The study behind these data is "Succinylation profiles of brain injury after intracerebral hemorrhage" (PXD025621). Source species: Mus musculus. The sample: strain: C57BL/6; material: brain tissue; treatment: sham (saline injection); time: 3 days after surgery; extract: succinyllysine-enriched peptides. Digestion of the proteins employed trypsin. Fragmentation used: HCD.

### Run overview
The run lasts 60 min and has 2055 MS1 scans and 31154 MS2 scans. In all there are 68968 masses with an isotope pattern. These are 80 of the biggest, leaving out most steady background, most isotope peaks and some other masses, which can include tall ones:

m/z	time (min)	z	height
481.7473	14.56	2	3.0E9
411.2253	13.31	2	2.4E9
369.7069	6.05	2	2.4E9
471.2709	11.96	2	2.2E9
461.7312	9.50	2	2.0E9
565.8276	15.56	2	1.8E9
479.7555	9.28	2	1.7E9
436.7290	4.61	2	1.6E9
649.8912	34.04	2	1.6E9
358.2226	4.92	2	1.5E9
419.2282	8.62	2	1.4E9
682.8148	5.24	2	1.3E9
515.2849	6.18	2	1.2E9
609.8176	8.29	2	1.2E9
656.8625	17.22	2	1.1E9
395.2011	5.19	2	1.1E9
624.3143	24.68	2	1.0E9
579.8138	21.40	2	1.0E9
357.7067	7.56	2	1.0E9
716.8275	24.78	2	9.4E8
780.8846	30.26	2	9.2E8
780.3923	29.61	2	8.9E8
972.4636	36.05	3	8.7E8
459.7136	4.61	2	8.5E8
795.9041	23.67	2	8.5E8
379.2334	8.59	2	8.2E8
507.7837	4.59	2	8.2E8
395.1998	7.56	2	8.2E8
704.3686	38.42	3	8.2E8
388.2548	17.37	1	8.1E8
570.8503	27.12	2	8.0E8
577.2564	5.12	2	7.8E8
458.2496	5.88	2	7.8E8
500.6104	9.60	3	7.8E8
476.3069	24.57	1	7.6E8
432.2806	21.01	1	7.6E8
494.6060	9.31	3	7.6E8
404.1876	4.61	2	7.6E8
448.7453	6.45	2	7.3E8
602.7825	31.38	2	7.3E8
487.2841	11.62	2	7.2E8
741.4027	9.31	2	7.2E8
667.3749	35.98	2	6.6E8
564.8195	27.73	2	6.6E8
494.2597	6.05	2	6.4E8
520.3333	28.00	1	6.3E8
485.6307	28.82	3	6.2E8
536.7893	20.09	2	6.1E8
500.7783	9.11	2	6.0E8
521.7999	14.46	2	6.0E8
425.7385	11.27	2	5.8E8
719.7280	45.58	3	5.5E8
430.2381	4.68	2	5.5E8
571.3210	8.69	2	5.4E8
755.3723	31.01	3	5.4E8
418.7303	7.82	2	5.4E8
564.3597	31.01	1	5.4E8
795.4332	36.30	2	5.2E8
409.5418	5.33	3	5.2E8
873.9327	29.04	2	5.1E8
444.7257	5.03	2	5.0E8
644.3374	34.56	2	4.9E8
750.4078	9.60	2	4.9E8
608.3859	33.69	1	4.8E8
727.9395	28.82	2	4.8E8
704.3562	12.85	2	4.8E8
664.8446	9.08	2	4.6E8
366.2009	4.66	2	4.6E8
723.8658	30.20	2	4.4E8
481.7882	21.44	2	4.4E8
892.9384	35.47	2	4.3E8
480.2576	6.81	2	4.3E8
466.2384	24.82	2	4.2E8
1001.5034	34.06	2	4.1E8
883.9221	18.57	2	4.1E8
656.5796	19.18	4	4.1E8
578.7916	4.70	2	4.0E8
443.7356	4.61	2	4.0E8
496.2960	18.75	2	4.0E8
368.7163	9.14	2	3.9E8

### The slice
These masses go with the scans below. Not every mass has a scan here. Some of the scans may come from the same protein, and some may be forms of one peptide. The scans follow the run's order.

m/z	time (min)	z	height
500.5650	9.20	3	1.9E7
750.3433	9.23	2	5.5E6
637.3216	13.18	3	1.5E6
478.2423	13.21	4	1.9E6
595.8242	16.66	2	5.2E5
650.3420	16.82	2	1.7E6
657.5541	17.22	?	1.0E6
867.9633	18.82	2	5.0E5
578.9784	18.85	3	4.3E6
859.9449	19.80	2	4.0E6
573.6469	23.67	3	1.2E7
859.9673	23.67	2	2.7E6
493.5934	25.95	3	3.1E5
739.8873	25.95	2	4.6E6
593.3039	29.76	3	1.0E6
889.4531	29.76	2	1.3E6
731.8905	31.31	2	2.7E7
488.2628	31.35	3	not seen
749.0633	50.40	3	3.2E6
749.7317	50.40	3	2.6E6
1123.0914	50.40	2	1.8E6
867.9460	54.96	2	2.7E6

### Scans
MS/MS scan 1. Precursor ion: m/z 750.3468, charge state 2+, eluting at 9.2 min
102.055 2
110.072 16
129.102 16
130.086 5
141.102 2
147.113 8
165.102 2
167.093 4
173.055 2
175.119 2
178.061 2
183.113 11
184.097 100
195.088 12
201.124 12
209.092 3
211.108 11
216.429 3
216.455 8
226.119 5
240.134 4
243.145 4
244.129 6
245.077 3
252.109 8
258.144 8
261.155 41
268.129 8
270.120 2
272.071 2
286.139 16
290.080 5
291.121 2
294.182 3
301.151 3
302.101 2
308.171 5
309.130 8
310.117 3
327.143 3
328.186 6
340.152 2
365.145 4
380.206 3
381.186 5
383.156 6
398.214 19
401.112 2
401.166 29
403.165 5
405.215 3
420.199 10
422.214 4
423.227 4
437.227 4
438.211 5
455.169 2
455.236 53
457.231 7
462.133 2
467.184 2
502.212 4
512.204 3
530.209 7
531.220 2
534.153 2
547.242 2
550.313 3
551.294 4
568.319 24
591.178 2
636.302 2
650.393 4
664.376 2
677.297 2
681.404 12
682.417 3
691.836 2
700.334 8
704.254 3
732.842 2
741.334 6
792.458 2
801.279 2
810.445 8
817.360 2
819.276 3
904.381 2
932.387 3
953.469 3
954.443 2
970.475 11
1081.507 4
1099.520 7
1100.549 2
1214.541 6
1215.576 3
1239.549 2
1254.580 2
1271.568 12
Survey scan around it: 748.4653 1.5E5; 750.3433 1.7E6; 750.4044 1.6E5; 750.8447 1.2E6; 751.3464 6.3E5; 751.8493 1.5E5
Peak annotations: 147.11 is y1 +K, 261.16 is y2 +N, 398.21 is y3 +H, 455.24 is y4 +G, 568.32 is y5 +L, 681.40 is y6 +L, 810.45 is y7 +E, 970.48 is y8 +C[+57.0215], 1099.52 is y9 +E, 1214.54 is y10 +D, 1271.57 is y11 +G, 286.14 is b2 +K[+100.0160]G, 401.17 is b3 +D, 530.21 is b4 +E, 819.28 is b6 +C[+57.0215]E, 129.10 is y1-18, 130.09 is y1-17, 243.15 is y2-18, 244.13 is y2-17, 380.21 is y3-18, 381.19 is y3-17, 437.23 is y4-18, 438.21 is y4-17, 551.29 is y5-17, 664.38 is y6-17, 1081.51 is y9-18, 268.13 is b2-18, 383.16 is b3-18, 801.28 is b6-18, 201.12 is a1, 258.14 is a2, 502.21 is a4, 741.33 is parent-18^2, 167.09 is int(GH-28), 173.06 is int(GD), 195.09 is int(GH), 245.08 is int(DE), 252.11 is int(HN), 272.07 is int(EC[+57.0215]-18), 290.08 is int(EC[+57.0215]), 308.17 is int(LGH), 309.13 is int(GHN), 403.17 is int(C[+57.0215]EL), 422.21 is int(LGHN), 534.15 is int(DEC[+57.0215]E), 102.06 is E immonium, 110.07 is H immonium
Top candidate: K[+100.0160]GDEC[+57.0215]ELLGHNK (very strong)
From: Elongation factor Tu, mitochondrial (Tufm, Q8BFR5)

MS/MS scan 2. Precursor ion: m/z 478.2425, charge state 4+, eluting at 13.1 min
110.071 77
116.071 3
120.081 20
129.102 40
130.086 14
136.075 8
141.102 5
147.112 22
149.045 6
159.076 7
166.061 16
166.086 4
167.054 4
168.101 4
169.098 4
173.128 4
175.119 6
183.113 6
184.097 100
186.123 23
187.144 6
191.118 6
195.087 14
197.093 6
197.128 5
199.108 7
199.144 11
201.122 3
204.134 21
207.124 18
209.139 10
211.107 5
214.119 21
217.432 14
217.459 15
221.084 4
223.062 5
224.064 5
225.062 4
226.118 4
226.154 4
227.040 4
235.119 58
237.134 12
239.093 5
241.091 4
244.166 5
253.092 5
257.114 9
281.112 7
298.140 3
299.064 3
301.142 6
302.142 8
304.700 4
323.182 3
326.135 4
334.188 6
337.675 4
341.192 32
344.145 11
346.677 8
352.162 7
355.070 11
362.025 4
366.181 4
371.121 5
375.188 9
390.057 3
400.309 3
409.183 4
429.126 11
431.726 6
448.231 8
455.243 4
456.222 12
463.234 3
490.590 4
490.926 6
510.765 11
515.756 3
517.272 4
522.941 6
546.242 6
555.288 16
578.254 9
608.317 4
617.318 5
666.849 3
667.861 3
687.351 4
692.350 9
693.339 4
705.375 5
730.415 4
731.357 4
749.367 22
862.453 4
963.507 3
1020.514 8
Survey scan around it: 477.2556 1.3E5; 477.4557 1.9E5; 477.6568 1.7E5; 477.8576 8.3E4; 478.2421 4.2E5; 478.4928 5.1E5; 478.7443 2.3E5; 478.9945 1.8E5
Peak annotations: 147.11 is y1 +K, 204.13 is y2 +G, 341.19 is y3 +H, 456.22 is y4 +D, 555.29 is y5 +V, 692.35 is y6 +H, 346.68 is y6^2, 749.37 is y7 +G, 375.19 is y7^2, 862.45 is y8 +I, 431.73 is y8^2, 963.51 is y9 +T, 1020.51 is y10 +G, 510.77 is y10^2, 617.32 is y12^2 +NV, 666.85 is y13^2 +V, 490.59 is y14^3 +H, 522.94 is y15^3 +P, 344.15 is b2 +DK[+100.0160], 578.25 is b4 +PH, 129.10 is y1-18, 130.09 is y1-17, 186.12 is y2-18, 323.18 is y3-18, 337.68 is y6-18^2, 731.36 is y7-18, 366.18 is y7-18^2, 608.32 is y12-18^2, 326.14 is b2-18, 515.76 is b9-18^2, 334.19 is int(PHV), 352.16 is int(HVD), 409.18 is int(GHVD), 448.23 is int(PHVN), 110.07 is H immonium, 490.93 is y14^3+i
Top candidate: DK[+100.0160]PHVNVGTIGHVDHGK (very strong)
From: Elongation factor Tu, mitochondrial (Tufm, Q8BFR5)

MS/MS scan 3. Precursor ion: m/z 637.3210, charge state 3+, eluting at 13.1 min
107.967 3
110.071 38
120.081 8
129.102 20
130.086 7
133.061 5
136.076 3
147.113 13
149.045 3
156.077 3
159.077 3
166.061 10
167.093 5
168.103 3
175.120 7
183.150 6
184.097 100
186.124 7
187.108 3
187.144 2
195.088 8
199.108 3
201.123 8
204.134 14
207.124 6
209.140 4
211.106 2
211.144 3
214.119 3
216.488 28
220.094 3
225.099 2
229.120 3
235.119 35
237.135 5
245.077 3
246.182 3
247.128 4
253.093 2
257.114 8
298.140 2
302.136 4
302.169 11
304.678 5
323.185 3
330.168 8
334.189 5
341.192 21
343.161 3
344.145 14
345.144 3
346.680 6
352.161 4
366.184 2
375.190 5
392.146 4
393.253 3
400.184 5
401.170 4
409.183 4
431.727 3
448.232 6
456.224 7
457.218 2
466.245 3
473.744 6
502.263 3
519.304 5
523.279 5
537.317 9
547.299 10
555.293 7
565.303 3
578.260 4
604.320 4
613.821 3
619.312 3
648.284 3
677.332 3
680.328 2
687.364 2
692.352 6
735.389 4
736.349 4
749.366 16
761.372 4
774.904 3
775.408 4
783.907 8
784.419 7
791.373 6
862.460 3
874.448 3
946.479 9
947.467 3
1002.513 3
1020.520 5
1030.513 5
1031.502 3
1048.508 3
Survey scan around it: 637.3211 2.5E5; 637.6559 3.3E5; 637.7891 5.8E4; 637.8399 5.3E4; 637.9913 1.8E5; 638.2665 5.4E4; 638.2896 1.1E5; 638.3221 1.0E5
Same neutral mass as scan 2, in a different charge state and at about the same time. The peaks in common include scan 2's y5, y6, y6^2, y7, y7^2, y8, y8^2 and y10.
Peak annotations: 147.11 is y1 +K, 204.13 is y2 +G, 341.19 is y3 +H, 456.22 is y4 +D, 555.29 is y5 +V, 692.35 is y6 +H, 346.68 is y6^2, 749.37 is y7 +G, 375.19 is y7^2, 862.46 is y8 +I, 431.73 is y8^2, 1020.52 is y10 +GT, 735.39 is y14^2, 783.91 is y15^2 +P, 344.15 is b2 +DK[+100.0160], 578.26 is b4 +PH, 677.33 is b5 +V, 791.37 is b6 +N, 947.47 is b8 +VG, 1048.51 is b9 +T, 129.10 is y1-18, 130.09 is y1-17, 186.12 is y2-18, 187.11 is y2-17, 323.19 is y3-18, 366.18 is y7-18^2, 946.48 is y9-17, 473.74 is y9-17^2, 1002.51 is y10-18, 502.26 is y10-17^2, 774.90 is y15-18^2, 775.41 is y15-17^2, 330.17 is b5-18^2, 1030.51 is b9-18, 1031.50 is b9-17, 334.19 is int(PHV), 352.16 is int(HVD), 409.18 is int(GHVD), 448.23 is int(PHVN), 547.30 is int(PHVNV), 604.32 is int(PHVNVG), 110.07 is H immonium
Top candidate: DK[+100.0160]PHVNVGTIGHVDHGK (very strong)
From: Elongation factor Tu, mitochondrial (Tufm, Q8BFR5)

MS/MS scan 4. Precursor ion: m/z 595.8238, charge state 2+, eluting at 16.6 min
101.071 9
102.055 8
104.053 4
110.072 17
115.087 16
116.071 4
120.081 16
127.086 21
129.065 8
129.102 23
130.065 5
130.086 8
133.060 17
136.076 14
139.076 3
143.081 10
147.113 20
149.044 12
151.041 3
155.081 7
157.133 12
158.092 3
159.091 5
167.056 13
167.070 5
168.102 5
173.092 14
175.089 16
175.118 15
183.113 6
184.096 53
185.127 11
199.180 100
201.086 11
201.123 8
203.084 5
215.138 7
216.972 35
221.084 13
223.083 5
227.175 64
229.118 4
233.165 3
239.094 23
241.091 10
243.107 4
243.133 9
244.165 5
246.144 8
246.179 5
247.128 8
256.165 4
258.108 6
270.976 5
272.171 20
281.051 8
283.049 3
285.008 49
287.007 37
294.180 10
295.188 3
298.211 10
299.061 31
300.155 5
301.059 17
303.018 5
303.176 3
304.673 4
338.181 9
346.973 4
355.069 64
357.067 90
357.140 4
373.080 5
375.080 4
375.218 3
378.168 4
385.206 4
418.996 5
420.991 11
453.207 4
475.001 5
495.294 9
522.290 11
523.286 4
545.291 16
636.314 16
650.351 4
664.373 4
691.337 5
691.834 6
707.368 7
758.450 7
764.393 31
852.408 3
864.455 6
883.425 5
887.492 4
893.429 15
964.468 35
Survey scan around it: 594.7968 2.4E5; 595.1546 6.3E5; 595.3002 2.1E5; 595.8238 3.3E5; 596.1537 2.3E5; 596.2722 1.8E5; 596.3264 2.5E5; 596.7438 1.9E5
Peak annotations: 147.11 is y1 +K, 294.18 is y2 +F, 522.29 is y3 +K[+100.0160], 650.35 is y5 +GA, 707.37 is y6 +G, 764.39 is y7 +G, 893.43 is y8 +E, 964.47 is y9 +A, 227.18 is b2 +IL, 298.21 is b3 +A, 129.10 is y1-18, 130.09 is y1-17, 523.29 is b6-18, 199.18 is a2, 243.11 is int(GGGA), 258.11 is int(AEG), 102.06 is E immonium, 120.08 is F immonium
Top candidate: ILAEGGGAK[+100.0160]FK (very strong)
From: Elongation factor Tu, mitochondrial (Tufm, Q8BFR5)

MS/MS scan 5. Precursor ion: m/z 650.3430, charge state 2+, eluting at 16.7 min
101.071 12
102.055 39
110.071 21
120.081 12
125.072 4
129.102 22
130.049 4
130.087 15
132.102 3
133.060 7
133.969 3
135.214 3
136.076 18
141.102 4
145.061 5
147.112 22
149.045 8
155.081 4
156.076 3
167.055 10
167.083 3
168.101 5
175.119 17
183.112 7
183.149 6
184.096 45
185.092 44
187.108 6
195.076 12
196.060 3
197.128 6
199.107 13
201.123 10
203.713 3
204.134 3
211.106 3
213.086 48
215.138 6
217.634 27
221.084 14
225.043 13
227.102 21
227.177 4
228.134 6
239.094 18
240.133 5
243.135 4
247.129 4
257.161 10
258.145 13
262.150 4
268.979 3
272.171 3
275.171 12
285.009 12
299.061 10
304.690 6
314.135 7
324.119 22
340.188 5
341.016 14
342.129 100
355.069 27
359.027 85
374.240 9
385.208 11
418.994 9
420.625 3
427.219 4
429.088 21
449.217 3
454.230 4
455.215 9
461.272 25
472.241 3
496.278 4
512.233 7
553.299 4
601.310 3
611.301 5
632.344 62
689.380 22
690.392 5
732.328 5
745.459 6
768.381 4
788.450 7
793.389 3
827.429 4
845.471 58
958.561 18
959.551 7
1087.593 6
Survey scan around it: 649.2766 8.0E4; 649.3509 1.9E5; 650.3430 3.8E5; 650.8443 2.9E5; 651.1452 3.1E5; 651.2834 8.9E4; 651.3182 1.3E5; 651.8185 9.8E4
Peak annotations: 147.11 is y1 +K, 275.17 is y2 +Q, 374.24 is y3 +V, 461.27 is y4 +S, 689.38 is y5 +K[+100.0160], 788.45 is y6 +V, 845.47 is y7 +G, 958.56 is y8 +L, 1087.59 is y9 +E, 213.09 is b2 +DP, 342.13 is b3 +E, 455.22 is b4 +L, 512.23 is b5 +G, 611.30 is b6 +V, 129.10 is y1-18, 130.09 is y1-17, 257.16 is y2-18, 258.15 is y2-17, 195.08 is b2-18, 324.12 is b3-18, 185.09 is a2, 314.14 is a3, 427.22 is a4, 340.19 is int(PEL), 385.21 is int(GVK[+100.0160]), 472.24 is int(GVK[+100.0160]S), 496.28 is int(PELGV), 101.07 is Q immonium, 102.06 is E immonium
Top candidate: DPELGVK[+100.0160]SVQK (very strong)
From: Elongation factor Tu, mitochondrial (Tufm, Q8BFR5)

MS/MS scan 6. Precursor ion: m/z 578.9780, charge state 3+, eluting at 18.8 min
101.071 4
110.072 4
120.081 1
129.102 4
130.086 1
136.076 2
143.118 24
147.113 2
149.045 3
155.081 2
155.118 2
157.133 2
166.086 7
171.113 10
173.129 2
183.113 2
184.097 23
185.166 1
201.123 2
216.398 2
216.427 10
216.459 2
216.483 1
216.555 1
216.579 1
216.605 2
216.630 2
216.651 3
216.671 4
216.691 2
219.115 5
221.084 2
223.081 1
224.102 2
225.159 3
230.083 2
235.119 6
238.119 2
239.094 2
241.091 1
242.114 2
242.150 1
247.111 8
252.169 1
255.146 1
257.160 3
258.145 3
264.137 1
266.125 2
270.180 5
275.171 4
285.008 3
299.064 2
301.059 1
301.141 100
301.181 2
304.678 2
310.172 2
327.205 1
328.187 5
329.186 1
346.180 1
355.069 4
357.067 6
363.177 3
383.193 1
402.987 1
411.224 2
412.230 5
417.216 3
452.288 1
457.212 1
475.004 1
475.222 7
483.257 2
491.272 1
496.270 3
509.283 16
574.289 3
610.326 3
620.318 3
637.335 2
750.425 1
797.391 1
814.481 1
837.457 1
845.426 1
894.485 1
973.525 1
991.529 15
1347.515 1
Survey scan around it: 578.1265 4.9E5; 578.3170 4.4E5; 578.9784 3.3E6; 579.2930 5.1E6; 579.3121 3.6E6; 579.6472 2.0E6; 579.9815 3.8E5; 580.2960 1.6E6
Peak annotations: 147.11 is y1 +K, 275.17 is y2 +Q, 412.23 is y3 +H, 509.28 is y4 +P, 255.15 is y4^2, 750.43 is y6 +IQ, 837.46 is y7 +S, 894.49 is y8 +G, 991.53 is y9 +P, 496.27 is y9^2, 610.33 is y10^2 +K[+100.0160], 171.11 is b2 +GL, 270.18 is b3 +V, 417.22 is b4 +M[+15.9949], 129.10 is y1-18, 130.09 is y1-17, 257.16 is y2-18, 258.15 is y2-17, 491.27 is y4-18, 620.32 is y5-17, 973.53 is y9-18, 252.17 is b3-18, 452.29 is b5-64, 143.12 is a2, 224.10 is int(PGS-18), 242.11 is int(PGS), 346.18 is int(VM[+15.9949]V), 363.18 is int(QPH), 383.19 is int(K[+100.0160]PG), 475.22 is int(M[+15.9949]VK[+100.0160]), 483.26 is int(PGSIQ), 574.29 is int(VM[+15.9949]VK[+100.0160]), 101.07 is Q immonium, 110.07 is H immonium
Top candidate: GLVM[+15.9949]VK[+100.0160]PGSIQPHQK (very strong)
From: Elongation factor Tu, mitochondrial (Tufm, Q8BFR5)

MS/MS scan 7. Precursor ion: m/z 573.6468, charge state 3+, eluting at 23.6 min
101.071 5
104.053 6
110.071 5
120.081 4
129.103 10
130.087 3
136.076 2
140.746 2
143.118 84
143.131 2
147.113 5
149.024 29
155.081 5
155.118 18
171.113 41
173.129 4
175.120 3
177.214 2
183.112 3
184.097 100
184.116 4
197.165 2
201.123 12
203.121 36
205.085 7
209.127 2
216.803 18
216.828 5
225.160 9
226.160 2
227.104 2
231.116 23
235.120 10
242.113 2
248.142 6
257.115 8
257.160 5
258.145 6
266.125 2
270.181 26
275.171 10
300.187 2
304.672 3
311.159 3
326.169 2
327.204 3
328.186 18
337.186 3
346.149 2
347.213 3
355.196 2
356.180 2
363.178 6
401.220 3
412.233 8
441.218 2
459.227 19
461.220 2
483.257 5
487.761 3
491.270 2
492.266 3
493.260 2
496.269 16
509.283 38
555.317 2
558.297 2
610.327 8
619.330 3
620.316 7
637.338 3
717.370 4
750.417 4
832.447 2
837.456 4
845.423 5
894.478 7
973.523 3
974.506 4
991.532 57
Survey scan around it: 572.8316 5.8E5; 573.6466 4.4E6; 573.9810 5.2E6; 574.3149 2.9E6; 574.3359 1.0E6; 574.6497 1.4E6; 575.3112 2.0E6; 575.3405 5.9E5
Against scan 6, this peptide measures about 15.99 Da lighter. Shared peaks include scan 6's y2, y3, y4, y7, y8, y9, y9^2 and y10^2. Shifted by that mass: that scan's b4 to 401.22.
Peak annotations: 147.11 is y1 +K, 275.17 is y2 +Q, 412.23 is y3 +H, 509.28 is y4 +P, 637.34 is y5 +Q, 837.46 is y7 +SI, 894.48 is y8 +G, 991.53 is y9 +P, 496.27 is y9^2, 610.33 is y10^2 +K[+100.0160], 171.11 is b2 +GL, 270.18 is b3 +V, 401.22 is b4 +M, 129.10 is y1-18, 130.09 is y1-17, 257.16 is y2-18, 258.15 is y2-17, 491.27 is y4-18, 620.32 is y5-17, 973.52 is y9-18, 974.51 is y9-17, 487.76 is y9-17^2, 143.12 is a2, 155.08 is int(PG), 173.13 is int(SI-28), 183.11 is int(SI-18), 201.12 is int(SI), 203.12 is int(VM-28), 231.12 is int(VM), 235.12 is int(PH), 242.11 is int(PGS), 266.13 is int(HQ), 326.17 is int(K[+100.0160]P), 328.19 is int(VK[+100.0160]), 355.20 is int(PGSI), 363.18 is int(QPH), 459.23 is int(MVK[+100.0160]), 483.26 is int(PGSIQ), 558.30 is int(VMVK[+100.0160]), 101.07 is Q immonium, 104.05 is M immonium, 110.07 is H immonium
Top candidate: GLVMVK[+100.0160]PGSIQPHQK (very strong)
From: Elongation factor Tu, mitochondrial (Tufm, Q8BFR5)

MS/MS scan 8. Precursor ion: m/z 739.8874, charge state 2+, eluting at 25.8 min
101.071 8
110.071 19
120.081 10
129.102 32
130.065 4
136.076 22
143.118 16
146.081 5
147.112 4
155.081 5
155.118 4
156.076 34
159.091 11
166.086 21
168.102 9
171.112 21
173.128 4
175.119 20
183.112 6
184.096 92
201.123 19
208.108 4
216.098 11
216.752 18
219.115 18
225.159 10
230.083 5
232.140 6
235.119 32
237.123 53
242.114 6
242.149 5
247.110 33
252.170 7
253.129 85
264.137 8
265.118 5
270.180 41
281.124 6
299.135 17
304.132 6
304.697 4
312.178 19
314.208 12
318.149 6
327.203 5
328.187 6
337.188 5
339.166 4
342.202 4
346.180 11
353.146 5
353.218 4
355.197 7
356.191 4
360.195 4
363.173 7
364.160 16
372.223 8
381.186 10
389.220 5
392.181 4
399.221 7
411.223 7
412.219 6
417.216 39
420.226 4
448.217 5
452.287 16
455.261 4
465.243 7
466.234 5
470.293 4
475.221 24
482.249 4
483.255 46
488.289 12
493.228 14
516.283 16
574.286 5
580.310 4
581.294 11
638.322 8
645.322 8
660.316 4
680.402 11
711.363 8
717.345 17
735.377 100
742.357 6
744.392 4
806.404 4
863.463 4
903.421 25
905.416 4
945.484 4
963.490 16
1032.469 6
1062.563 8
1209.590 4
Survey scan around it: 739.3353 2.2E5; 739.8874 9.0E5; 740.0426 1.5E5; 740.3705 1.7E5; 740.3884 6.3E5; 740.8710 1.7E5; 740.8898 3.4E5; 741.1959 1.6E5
Relative to scan 6, this peptide measures about 256.15 Da lighter. The peaks in common include scan 6's b2, b3 and b4. Shifted by that mass, divided by the ion's charge: scan 6's y3 to 156.08 (y1 here), y4 to 253.13 (y2 here), y8 to 638.32 (y6 here), y9 to 735.38 (y7 here), y10^2 to 482.25 (y8^2 here).
Peak annotations: 156.08 is y1 +H, 253.13 is y2 +P, 381.19 is y3 +Q, 638.32 is y6 +GSI, 735.38 is y7 +P, 963.49 is y8 +K[+100.0160], 482.25 is y8^2, 1062.56 is y9 +V, 1209.59 is y10 +M[+15.9949], 171.11 is b2 +GL, 270.18 is b3 +V, 417.22 is b4 +M[+15.9949], 516.28 is b5 +V, 744.39 is b6 +K[+100.0160], 235.12 is y2-18, 363.17 is y3-18, 364.16 is y3-17, 945.48 is y8-18, 252.17 is b3-18, 353.22 is b4-64, 452.29 is b5-64, 412.22 is b7-18^2, 143.12 is a2, 389.22 is a4, 488.29 is a5, 242.11 is int(PGS), 346.18 is int(VM[+15.9949]V), 355.20 is int(PGSI), 360.20 is int(LVM[+15.9949]), 475.22 is int(M[+15.9949]VK[+100.0160]), 483.26 is int(PGSIQ), 574.29 is int(VM[+15.9949]VK[+100.0160]), 580.31 is int(PGSIQP), 101.07 is Q immonium, 110.07 is H immonium
Top candidate: GLVM[+15.9949]VK[+100.0160]PGSIQPH (strong)
From: Elongation factor Tu, mitochondrial (Tufm, Q8BFR5)

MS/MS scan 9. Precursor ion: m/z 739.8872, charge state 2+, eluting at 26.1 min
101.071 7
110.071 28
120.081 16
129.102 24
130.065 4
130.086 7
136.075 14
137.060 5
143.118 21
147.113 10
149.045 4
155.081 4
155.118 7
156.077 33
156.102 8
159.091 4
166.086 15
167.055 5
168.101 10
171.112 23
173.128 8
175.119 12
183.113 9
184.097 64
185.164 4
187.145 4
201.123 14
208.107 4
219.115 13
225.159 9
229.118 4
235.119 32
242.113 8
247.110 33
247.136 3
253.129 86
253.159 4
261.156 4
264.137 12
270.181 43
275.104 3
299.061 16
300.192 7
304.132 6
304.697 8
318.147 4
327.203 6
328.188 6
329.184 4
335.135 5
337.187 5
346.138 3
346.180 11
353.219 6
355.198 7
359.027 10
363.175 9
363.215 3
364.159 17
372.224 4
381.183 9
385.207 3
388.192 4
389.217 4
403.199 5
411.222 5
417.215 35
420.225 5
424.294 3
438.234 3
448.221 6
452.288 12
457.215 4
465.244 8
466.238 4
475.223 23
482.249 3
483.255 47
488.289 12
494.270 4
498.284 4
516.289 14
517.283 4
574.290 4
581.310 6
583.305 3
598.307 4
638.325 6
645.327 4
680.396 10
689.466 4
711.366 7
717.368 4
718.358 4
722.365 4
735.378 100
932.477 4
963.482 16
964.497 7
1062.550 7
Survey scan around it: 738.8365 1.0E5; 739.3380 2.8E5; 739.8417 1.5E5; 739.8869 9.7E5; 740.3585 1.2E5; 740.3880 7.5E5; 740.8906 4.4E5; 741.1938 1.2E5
The same precursor as scan 8 and at about the same time. Recurring here: that scan's y1, y2, y3, y6, y7, y8, y8^2 and y9.
Peak annotations: 156.08 is y1 +H, 253.13 is y2 +P, 381.18 is y3 +Q, 494.27 is y4 +I, 581.31 is y5 +S, 638.33 is y6 +G, 735.38 is y7 +P, 963.48 is y8 +K[+100.0160], 482.25 is y8^2, 1062.55 is y9 +V, 711.37 is y12^2 +LVM[+15.9949], 171.11 is b2 +GL, 270.18 is b3 +V, 417.22 is b4 +M[+15.9949], 516.29 is b5 +V, 235.12 is y2-18, 363.18 is y3-18, 364.16 is y3-17, 717.37 is y7-18, 718.36 is y7-17, 353.22 is b4-64, 452.29 is b5-64, 680.40 is b6-64, 143.12 is a2, 488.29 is a5, 242.11 is int(PGS), 329.18 is int(SIQ), 346.18 is int(VM[+15.9949]V), 355.20 is int(PGSI), 475.22 is int(M[+15.9949]VK[+100.0160]), 483.26 is int(PGSIQ), 574.29 is int(VM[+15.9949]VK[+100.0160]), 101.07 is Q immonium, 110.07 is H immonium
Top candidate: GLVM[+15.9949]VK[+100.0160]PGSIQPH (strong)
From: Elongation factor Tu, mitochondrial (Tufm, Q8BFR5)

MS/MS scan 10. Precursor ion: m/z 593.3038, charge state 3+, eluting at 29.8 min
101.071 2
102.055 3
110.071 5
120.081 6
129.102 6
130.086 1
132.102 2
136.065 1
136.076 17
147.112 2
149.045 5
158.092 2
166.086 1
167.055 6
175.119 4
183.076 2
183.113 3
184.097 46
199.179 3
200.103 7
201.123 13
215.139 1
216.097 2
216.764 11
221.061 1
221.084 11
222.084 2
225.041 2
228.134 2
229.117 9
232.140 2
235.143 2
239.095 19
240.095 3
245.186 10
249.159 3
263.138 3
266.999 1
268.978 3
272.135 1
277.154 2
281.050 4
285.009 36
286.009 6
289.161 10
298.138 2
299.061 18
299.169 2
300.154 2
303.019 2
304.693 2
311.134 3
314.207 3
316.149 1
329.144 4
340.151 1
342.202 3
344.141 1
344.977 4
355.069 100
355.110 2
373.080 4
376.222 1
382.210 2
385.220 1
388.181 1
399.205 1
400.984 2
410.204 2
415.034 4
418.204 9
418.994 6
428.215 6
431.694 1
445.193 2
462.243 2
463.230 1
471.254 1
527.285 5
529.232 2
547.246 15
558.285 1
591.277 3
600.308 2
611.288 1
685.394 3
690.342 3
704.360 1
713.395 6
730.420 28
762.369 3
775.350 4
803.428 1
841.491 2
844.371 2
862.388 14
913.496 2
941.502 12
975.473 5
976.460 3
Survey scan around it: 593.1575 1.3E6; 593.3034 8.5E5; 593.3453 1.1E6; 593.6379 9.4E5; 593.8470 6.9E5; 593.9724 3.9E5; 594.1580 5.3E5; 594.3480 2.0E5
Peak annotations: 175.12 is y1 +R, 232.14 is y2 +G, 289.16 is y3 +G, 418.20 is y4 +E, 547.25 is y5 +E, 775.35 is y6 +K[+100.0160], 388.18 is y6^2, 862.39 is y7 +S, 431.69 is y7^2, 975.47 is y8 +L, 229.12 is b2 +VE, 300.15 is b3 +A, 428.22 is b4 +Q, 527.29 is b5 +V, 690.34 is b6 +Y, 803.43 is b7 +I, 158.09 is y1-17, 272.14 is y3-17, 529.23 is y5-18, 844.37 is y7-18, 410.20 is b4-18, 201.12 is a2, 299.17 is int(AQV), 311.13 is int(EAQ-18), 314.21 is int(ILS), 329.14 is int(EAQ), 376.22 is int(VYI), 445.19 is int(SK[+100.0160]E), 101.07 is Q immonium, 102.06 is E immonium, 136.08 is Y immonium
Top candidate: VEAQVYILSK[+100.0160]EEGGR (very strong)
From: Elongation factor Tu, mitochondrial (Tufm, Q8BFR5)

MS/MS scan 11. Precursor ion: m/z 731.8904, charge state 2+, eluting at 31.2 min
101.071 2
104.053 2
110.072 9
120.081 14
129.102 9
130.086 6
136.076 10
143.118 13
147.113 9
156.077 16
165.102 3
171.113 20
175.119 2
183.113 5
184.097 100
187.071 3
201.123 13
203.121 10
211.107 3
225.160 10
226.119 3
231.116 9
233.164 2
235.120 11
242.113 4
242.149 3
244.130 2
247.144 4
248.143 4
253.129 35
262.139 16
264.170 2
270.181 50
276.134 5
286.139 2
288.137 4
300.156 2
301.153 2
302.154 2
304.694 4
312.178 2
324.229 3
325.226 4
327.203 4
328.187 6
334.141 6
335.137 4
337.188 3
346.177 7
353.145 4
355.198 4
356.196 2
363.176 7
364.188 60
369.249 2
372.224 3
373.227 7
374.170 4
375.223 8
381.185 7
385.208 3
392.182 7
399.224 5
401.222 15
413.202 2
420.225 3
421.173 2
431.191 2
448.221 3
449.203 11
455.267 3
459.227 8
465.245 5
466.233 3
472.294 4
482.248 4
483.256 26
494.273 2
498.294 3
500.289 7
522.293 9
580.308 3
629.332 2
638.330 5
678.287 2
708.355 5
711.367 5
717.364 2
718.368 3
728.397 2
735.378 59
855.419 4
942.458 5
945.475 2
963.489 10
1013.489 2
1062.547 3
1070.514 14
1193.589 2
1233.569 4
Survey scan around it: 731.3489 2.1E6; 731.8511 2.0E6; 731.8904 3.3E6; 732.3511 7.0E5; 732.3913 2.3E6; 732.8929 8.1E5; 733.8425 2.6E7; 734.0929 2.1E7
Against scan 9, this peptide measures about 15.99 Da lighter. Recurring here: that scan's y2, y3, y4, y6, y7, y8, y8^2 and y9. Shifted by that mass: scan 9's b4 to 401.22, b5 to 500.29.
Peak annotations: 156.08 is y1 +H, 253.13 is y2 +P, 381.19 is y3 +Q, 494.27 is y4 +I, 638.33 is y6 +GS, 735.38 is y7 +P, 963.49 is y8 +K[+100.0160], 482.25 is y8^2, 1062.55 is y9 +V, 1193.59 is y10 +M, 171.11 is b2 +GL, 270.18 is b3 +V, 401.22 is b4 +M, 500.29 is b5 +V, 728.40 is b6 +K[+100.0160], 235.12 is y2-18, 363.18 is y3-18, 717.36 is y7-18, 945.48 is y8-18, 143.12 is a2, 373.23 is a4, 472.29 is a5, 242.11 is int(PGS), 355.20 is int(PGSI), 459.23 is int(MVK[+100.0160]), 483.26 is int(PGSIQ), 580.31 is int(PGSIQP), 101.07 is Q immonium, 104.05 is M immonium, 110.07 is H immonium
Top candidate: GLVMVK[+100.0160]PGSIQPH (strong)
From: Elongation factor Tu, mitochondrial (Tufm, Q8BFR5)

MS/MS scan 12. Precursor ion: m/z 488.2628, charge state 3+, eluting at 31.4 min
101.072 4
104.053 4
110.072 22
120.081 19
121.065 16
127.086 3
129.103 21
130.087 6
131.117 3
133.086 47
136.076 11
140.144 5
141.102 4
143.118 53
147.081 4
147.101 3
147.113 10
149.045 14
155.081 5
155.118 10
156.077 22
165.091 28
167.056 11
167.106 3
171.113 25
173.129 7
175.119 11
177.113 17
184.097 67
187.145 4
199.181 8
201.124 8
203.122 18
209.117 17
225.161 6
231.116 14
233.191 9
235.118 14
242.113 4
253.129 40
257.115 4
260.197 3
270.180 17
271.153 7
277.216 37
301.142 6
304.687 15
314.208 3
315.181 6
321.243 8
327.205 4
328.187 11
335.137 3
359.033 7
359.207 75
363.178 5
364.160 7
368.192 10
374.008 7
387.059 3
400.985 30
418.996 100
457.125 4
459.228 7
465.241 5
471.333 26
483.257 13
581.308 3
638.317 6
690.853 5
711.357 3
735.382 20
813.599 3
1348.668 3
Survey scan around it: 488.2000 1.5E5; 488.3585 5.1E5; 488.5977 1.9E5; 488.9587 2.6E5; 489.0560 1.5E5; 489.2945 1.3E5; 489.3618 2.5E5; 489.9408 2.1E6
The same neutral mass as scan 11, at another charge and at about the same time. The peaks in common include that scan's b2, b3, y1, y2, y6 and y7.
Peak annotations: 156.08 is y1 +H, 253.13 is y2 +P, 581.31 is y5 +SIQ, 638.32 is y6 +G, 735.38 is y7 +P, 368.19 is y7^2, 171.11 is b2 +GL, 270.18 is b3 +V, 235.12 is y2-18, 363.18 is y3-18, 364.16 is y3-17, 143.12 is a2, 242.11 is int(PGS), 459.23 is int(MVK[+100.0160]), 483.26 is int(PGSIQ), 101.07 is Q immonium, 104.05 is M immonium, 110.07 is H immonium
Top candidate: GLVMVK[+100.0160]PGSIQPH (strong)
From: Elongation factor Tu, mitochondrial (Tufm, Q8BFR5)

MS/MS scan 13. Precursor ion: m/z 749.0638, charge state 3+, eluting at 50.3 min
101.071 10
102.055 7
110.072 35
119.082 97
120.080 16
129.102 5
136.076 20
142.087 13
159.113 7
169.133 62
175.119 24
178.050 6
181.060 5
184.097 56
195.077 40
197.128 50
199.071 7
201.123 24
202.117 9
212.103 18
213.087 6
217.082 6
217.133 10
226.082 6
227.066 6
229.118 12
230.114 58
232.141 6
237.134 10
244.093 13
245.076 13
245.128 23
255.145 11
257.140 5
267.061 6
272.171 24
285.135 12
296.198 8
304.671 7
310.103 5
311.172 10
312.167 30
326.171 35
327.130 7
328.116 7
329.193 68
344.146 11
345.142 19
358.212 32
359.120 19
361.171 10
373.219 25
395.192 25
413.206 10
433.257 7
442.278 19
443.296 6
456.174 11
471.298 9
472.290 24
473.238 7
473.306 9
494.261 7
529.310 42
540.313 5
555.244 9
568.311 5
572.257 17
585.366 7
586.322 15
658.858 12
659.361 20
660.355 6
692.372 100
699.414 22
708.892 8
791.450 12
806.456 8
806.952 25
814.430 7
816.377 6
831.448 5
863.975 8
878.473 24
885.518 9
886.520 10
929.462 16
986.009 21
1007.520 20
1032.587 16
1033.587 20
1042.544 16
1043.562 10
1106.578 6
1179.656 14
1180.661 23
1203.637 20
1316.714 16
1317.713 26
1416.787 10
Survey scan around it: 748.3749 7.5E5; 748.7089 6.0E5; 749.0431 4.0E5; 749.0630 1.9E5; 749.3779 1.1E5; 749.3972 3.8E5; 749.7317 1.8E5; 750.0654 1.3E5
Peak annotations: 175.12 is y1 +R, 232.14 is y2 +G, 329.19 is y3 +P, 442.28 is y4 +I, 529.31 is y5 +S, 692.37 is y6 +Y, 878.47 is y8 +SV, 1007.52 is y9 +E, 1106.58 is y10 +V, 1203.64 is y11 +P, 1316.71 is y12 +L, 658.86 is y12^2, 229.12 is b2 +DL, 344.15 is b3 +D, 572.26 is b4 +K[+100.0160], 816.38 is b6 +PF, 929.46 is b7 +L, 1042.54 is b8 +L, 312.17 is y3-17, 201.12 is a2, 326.17 is int(PVE), 358.21 is int(PFL), 413.21 is int(PVES), 471.30 is int(PFLL), 473.24 is int(K[+100.0160]PF), 586.32 is int(K[+100.0160]PFL), 102.06 is E immonium, 120.08 is F immonium, 136.08 is Y immonium
Top candidate: DLDK[+100.0160]PFLLPVESVYSIPGR (very strong)
From: Elongation factor Tu, mitochondrial (Tufm, Q8BFR5)

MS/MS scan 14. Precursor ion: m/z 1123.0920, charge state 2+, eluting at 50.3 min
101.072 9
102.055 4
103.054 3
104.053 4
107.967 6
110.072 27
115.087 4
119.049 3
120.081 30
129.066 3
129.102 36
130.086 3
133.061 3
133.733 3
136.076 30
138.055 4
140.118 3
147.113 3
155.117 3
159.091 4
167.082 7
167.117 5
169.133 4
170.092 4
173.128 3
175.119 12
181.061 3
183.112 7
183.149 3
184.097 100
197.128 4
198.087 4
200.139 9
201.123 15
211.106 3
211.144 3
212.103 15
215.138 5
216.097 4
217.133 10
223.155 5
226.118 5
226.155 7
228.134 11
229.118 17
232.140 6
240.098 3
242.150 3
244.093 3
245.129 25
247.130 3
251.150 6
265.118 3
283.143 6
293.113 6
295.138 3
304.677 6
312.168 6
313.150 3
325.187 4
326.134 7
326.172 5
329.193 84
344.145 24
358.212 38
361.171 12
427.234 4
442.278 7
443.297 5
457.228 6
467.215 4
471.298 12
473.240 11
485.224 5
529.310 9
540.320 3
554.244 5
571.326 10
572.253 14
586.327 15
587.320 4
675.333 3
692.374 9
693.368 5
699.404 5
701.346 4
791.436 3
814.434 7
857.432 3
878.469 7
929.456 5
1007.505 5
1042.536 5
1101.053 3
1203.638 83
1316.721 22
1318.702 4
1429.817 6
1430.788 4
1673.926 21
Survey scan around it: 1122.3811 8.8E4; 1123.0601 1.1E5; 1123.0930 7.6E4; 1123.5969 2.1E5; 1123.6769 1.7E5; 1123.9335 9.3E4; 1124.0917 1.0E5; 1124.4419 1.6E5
Same neutral mass as scan 13, at another charge and at about the same time. Recurring here: scan 13's y2, y3, y4, y5, y6, y8, y11 and y12.
Peak annotations: 175.12 is y1 +R, 232.14 is y2 +G, 329.19 is y3 +P, 442.28 is y4 +I, 529.31 is y5 +S, 692.37 is y6 +Y, 791.44 is y7 +V, 878.47 is y8 +S, 1203.64 is y11 +PVE, 1316.72 is y12 +L, 1429.82 is y13 +L, 1673.93 is y15 +PF, 229.12 is b2 +DL, 344.15 is b3 +D, 572.25 is b4 +K[+100.0160], 929.46 is b7 +PFL, 1042.54 is b8 +L, 312.17 is y3-17, 211.11 is b2-18, 326.13 is b3-18, 554.24 is b4-18, 201.12 is a2, 169.13 is int(PV-28), 183.15 is int(LP-28), 197.13 is int(PV), 211.14 is int(LP), 217.13 is int(PF-28), 245.13 is int(PF), 326.17 is int(K[+100.0160]P), 358.21 is int(PFL), 457.23 is int(LDK[+100.0160]), 471.30 is int(PFLL), 473.24 is int(K[+100.0160]PF), 586.33 is int(K[+100.0160]PFL), 675.33 is int(PVESVY), 102.06 is E immonium, 120.08 is F immonium, 136.08 is Y immonium
Top candidate: DLDK[+100.0160]PFLLPVESVYSIPGR (very strong)
From: Elongation factor Tu, mitochondrial (Tufm, Q8BFR5)

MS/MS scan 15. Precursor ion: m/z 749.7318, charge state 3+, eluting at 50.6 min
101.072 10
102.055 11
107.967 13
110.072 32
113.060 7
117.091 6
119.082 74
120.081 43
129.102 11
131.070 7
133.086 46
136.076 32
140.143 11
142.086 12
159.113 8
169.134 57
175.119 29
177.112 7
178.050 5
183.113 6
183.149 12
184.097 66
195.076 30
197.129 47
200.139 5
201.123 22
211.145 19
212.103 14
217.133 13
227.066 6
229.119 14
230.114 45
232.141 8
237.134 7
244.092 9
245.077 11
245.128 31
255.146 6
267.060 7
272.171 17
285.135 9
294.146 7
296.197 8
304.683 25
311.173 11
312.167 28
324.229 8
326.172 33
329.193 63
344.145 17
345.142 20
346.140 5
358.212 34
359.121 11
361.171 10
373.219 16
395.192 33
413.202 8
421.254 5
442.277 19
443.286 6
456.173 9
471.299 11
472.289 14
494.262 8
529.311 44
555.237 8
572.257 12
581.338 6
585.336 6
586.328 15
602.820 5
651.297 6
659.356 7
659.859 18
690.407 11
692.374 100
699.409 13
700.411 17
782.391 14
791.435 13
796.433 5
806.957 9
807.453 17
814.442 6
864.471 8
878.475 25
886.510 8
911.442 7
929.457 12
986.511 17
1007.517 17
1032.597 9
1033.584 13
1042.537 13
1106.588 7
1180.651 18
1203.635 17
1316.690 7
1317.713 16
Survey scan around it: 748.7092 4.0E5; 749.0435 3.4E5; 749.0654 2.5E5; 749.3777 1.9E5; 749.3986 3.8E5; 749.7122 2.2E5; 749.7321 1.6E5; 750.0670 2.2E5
Peak annotations: 175.12 is y1 +R, 232.14 is y2 +G, 329.19 is y3 +P, 442.28 is y4 +I, 529.31 is y5 +S, 692.37 is y6 +Y, 791.44 is y7 +V, 878.48 is y8 +S, 1007.52 is y9 +E, 1106.59 is y10 +V, 1203.64 is y11 +P, 229.12 is b2 +DL, 344.15 is b3 +D, 572.26 is b4 +K[+100.0160], 929.46 is b7 +PFL, 1042.54 is b8 +L, 312.17 is y3-17, 651.30 is b5-18, 201.12 is a2, 324.23 is int(LLP), 326.17 is int(PVE), 358.21 is int(PFL), 413.20 is int(PVES), 471.30 is int(PFLL), 586.33 is int(K[+100.0160]PFL), 102.06 is E immonium, 120.08 is F immonium, 136.08 is Y immonium
Top candidate: DLDK[+100.0160]PFLLPVESVYSIPGR as its M+2 isotope (strong)
From: Elongation factor Tu, mitochondrial (Tufm, Q8BFR5)

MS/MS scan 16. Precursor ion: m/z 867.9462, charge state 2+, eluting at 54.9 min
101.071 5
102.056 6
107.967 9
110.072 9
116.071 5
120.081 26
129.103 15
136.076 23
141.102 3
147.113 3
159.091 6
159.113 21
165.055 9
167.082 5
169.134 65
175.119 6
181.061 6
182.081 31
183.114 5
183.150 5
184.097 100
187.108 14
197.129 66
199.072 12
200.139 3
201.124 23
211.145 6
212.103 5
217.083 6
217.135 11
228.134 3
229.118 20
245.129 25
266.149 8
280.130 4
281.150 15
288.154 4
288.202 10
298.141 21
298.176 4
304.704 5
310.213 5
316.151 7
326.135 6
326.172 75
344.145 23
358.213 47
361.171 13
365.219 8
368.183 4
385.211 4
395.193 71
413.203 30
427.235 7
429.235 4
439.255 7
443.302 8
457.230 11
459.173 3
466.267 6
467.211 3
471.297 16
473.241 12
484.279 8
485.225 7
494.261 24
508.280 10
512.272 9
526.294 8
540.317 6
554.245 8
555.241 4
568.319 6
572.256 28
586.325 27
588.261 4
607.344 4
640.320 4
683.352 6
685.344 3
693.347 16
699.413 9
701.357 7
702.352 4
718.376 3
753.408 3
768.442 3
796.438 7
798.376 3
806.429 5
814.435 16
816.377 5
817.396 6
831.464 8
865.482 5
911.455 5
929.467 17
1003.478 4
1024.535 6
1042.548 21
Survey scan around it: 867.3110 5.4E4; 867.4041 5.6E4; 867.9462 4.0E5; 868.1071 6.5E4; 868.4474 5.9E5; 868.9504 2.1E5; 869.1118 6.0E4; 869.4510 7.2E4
Relative to scan 14, the neutral mass is about 510.29 Da lighter. Shared peaks include that scan's b2, b3, b4, b7 and b8. Shifted by that mass: that scan's y6 to 182.08 (y1 here), y7 to 281.15 (y2 here), y8 to 368.18 (y3 here), y11 to 693.35 (y6 here), y12 to 806.43 (y7 here).
Peak annotations: 182.08 is y1 +Y, 281.15 is y2 +V, 368.18 is y3 +S, 693.35 is y6 +PVE, 806.43 is y7 +L, 229.12 is b2 +DL, 344.15 is b3 +D, 572.26 is b4 +K[+100.0160], 816.38 is b6 +PF, 929.47 is b7 +L, 1042.55 is b8 +L, 326.14 is b3-18, 554.25 is b4-18, 911.46 is b7-18, 1024.54 is b8-18, 201.12 is a2, 316.15 is a3, 310.21 is int(LPV), 326.17 is int(PVE), 358.21 is int(PFL), 413.20 is int(PVES), 439.26 is int(LPVE), 457.23 is int(LDK[+100.0160]), 471.30 is int(PFLL), 473.24 is int(K[+100.0160]PF), 512.27 is int(PVESV), 586.33 is int(K[+100.0160]PFL), 102.06 is E immonium, 120.08 is F immonium, 136.08 is Y immonium
Top candidate: DLDK[+100.0160]PFLLPVESVY (strong)
From: Elongation factor Tu, mitochondrial (Tufm, Q8BFR5)

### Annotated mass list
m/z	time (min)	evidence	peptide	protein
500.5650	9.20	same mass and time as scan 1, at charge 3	K[+100.0160]GDEC[+57.0215]ELLGHNK	Tufm
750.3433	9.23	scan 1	K[+100.0160]GDEC[+57.0215]ELLGHNK	Tufm
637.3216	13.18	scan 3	DK[+100.0160]PHVNVGTIGHVDHGK	Tufm
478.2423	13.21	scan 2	DK[+100.0160]PHVNVGTIGHVDHGK	Tufm
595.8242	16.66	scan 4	ILAEGGGAK[+100.0160]FK	Tufm
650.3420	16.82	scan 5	DPELGVK[+100.0160]SVQK	Tufm
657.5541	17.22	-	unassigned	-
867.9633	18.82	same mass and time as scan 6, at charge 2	GLVM[+15.9949]VK[+100.0160]PGSIQPHQK	Tufm
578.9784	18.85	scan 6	GLVM[+15.9949]VK[+100.0160]PGSIQPHQK	Tufm
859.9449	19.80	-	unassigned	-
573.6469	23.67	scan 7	GLVMVK[+100.0160]PGSIQPHQK	Tufm
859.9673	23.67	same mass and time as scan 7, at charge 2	GLVMVK[+100.0160]PGSIQPHQK	Tufm
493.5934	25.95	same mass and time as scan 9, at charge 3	GLVM[+15.9949]VK[+100.0160]PGSIQPH	Tufm
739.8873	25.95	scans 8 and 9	GLVM[+15.9949]VK[+100.0160]PGSIQPH	Tufm
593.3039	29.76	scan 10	VEAQVYILSK[+100.0160]EEGGR	Tufm
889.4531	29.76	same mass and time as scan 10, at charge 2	VEAQVYILSK[+100.0160]EEGGR	Tufm
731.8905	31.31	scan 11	GLVMVK[+100.0160]PGSIQPH	Tufm
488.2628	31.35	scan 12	GLVMVK[+100.0160]PGSIQPH	Tufm
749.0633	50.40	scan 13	DLDK[+100.0160]PFLLPVESVYSIPGR	Tufm
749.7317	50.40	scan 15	DLDK[+100.0160]PFLLPVESVYSIPGR as its M+2 isotope	Tufm
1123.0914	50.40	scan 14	DLDK[+100.0160]PFLLPVESVYSIPGR	Tufm
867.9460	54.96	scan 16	DLDK[+100.0160]PFLLPVESVY	Tufm

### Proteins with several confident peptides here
- Scans 1, 2, 3, 4, 5, 6, 7, 8, 9, 10, 11, 12, 13, 14, 15 and 16: 9 peptides of Elongation factor Tu, mitochondrial (Tufm, Q8BFR5). These scans cover residues 54-70, 80-90, 228-238, 253-271, 286-297 and 337-366 of its 452 residues.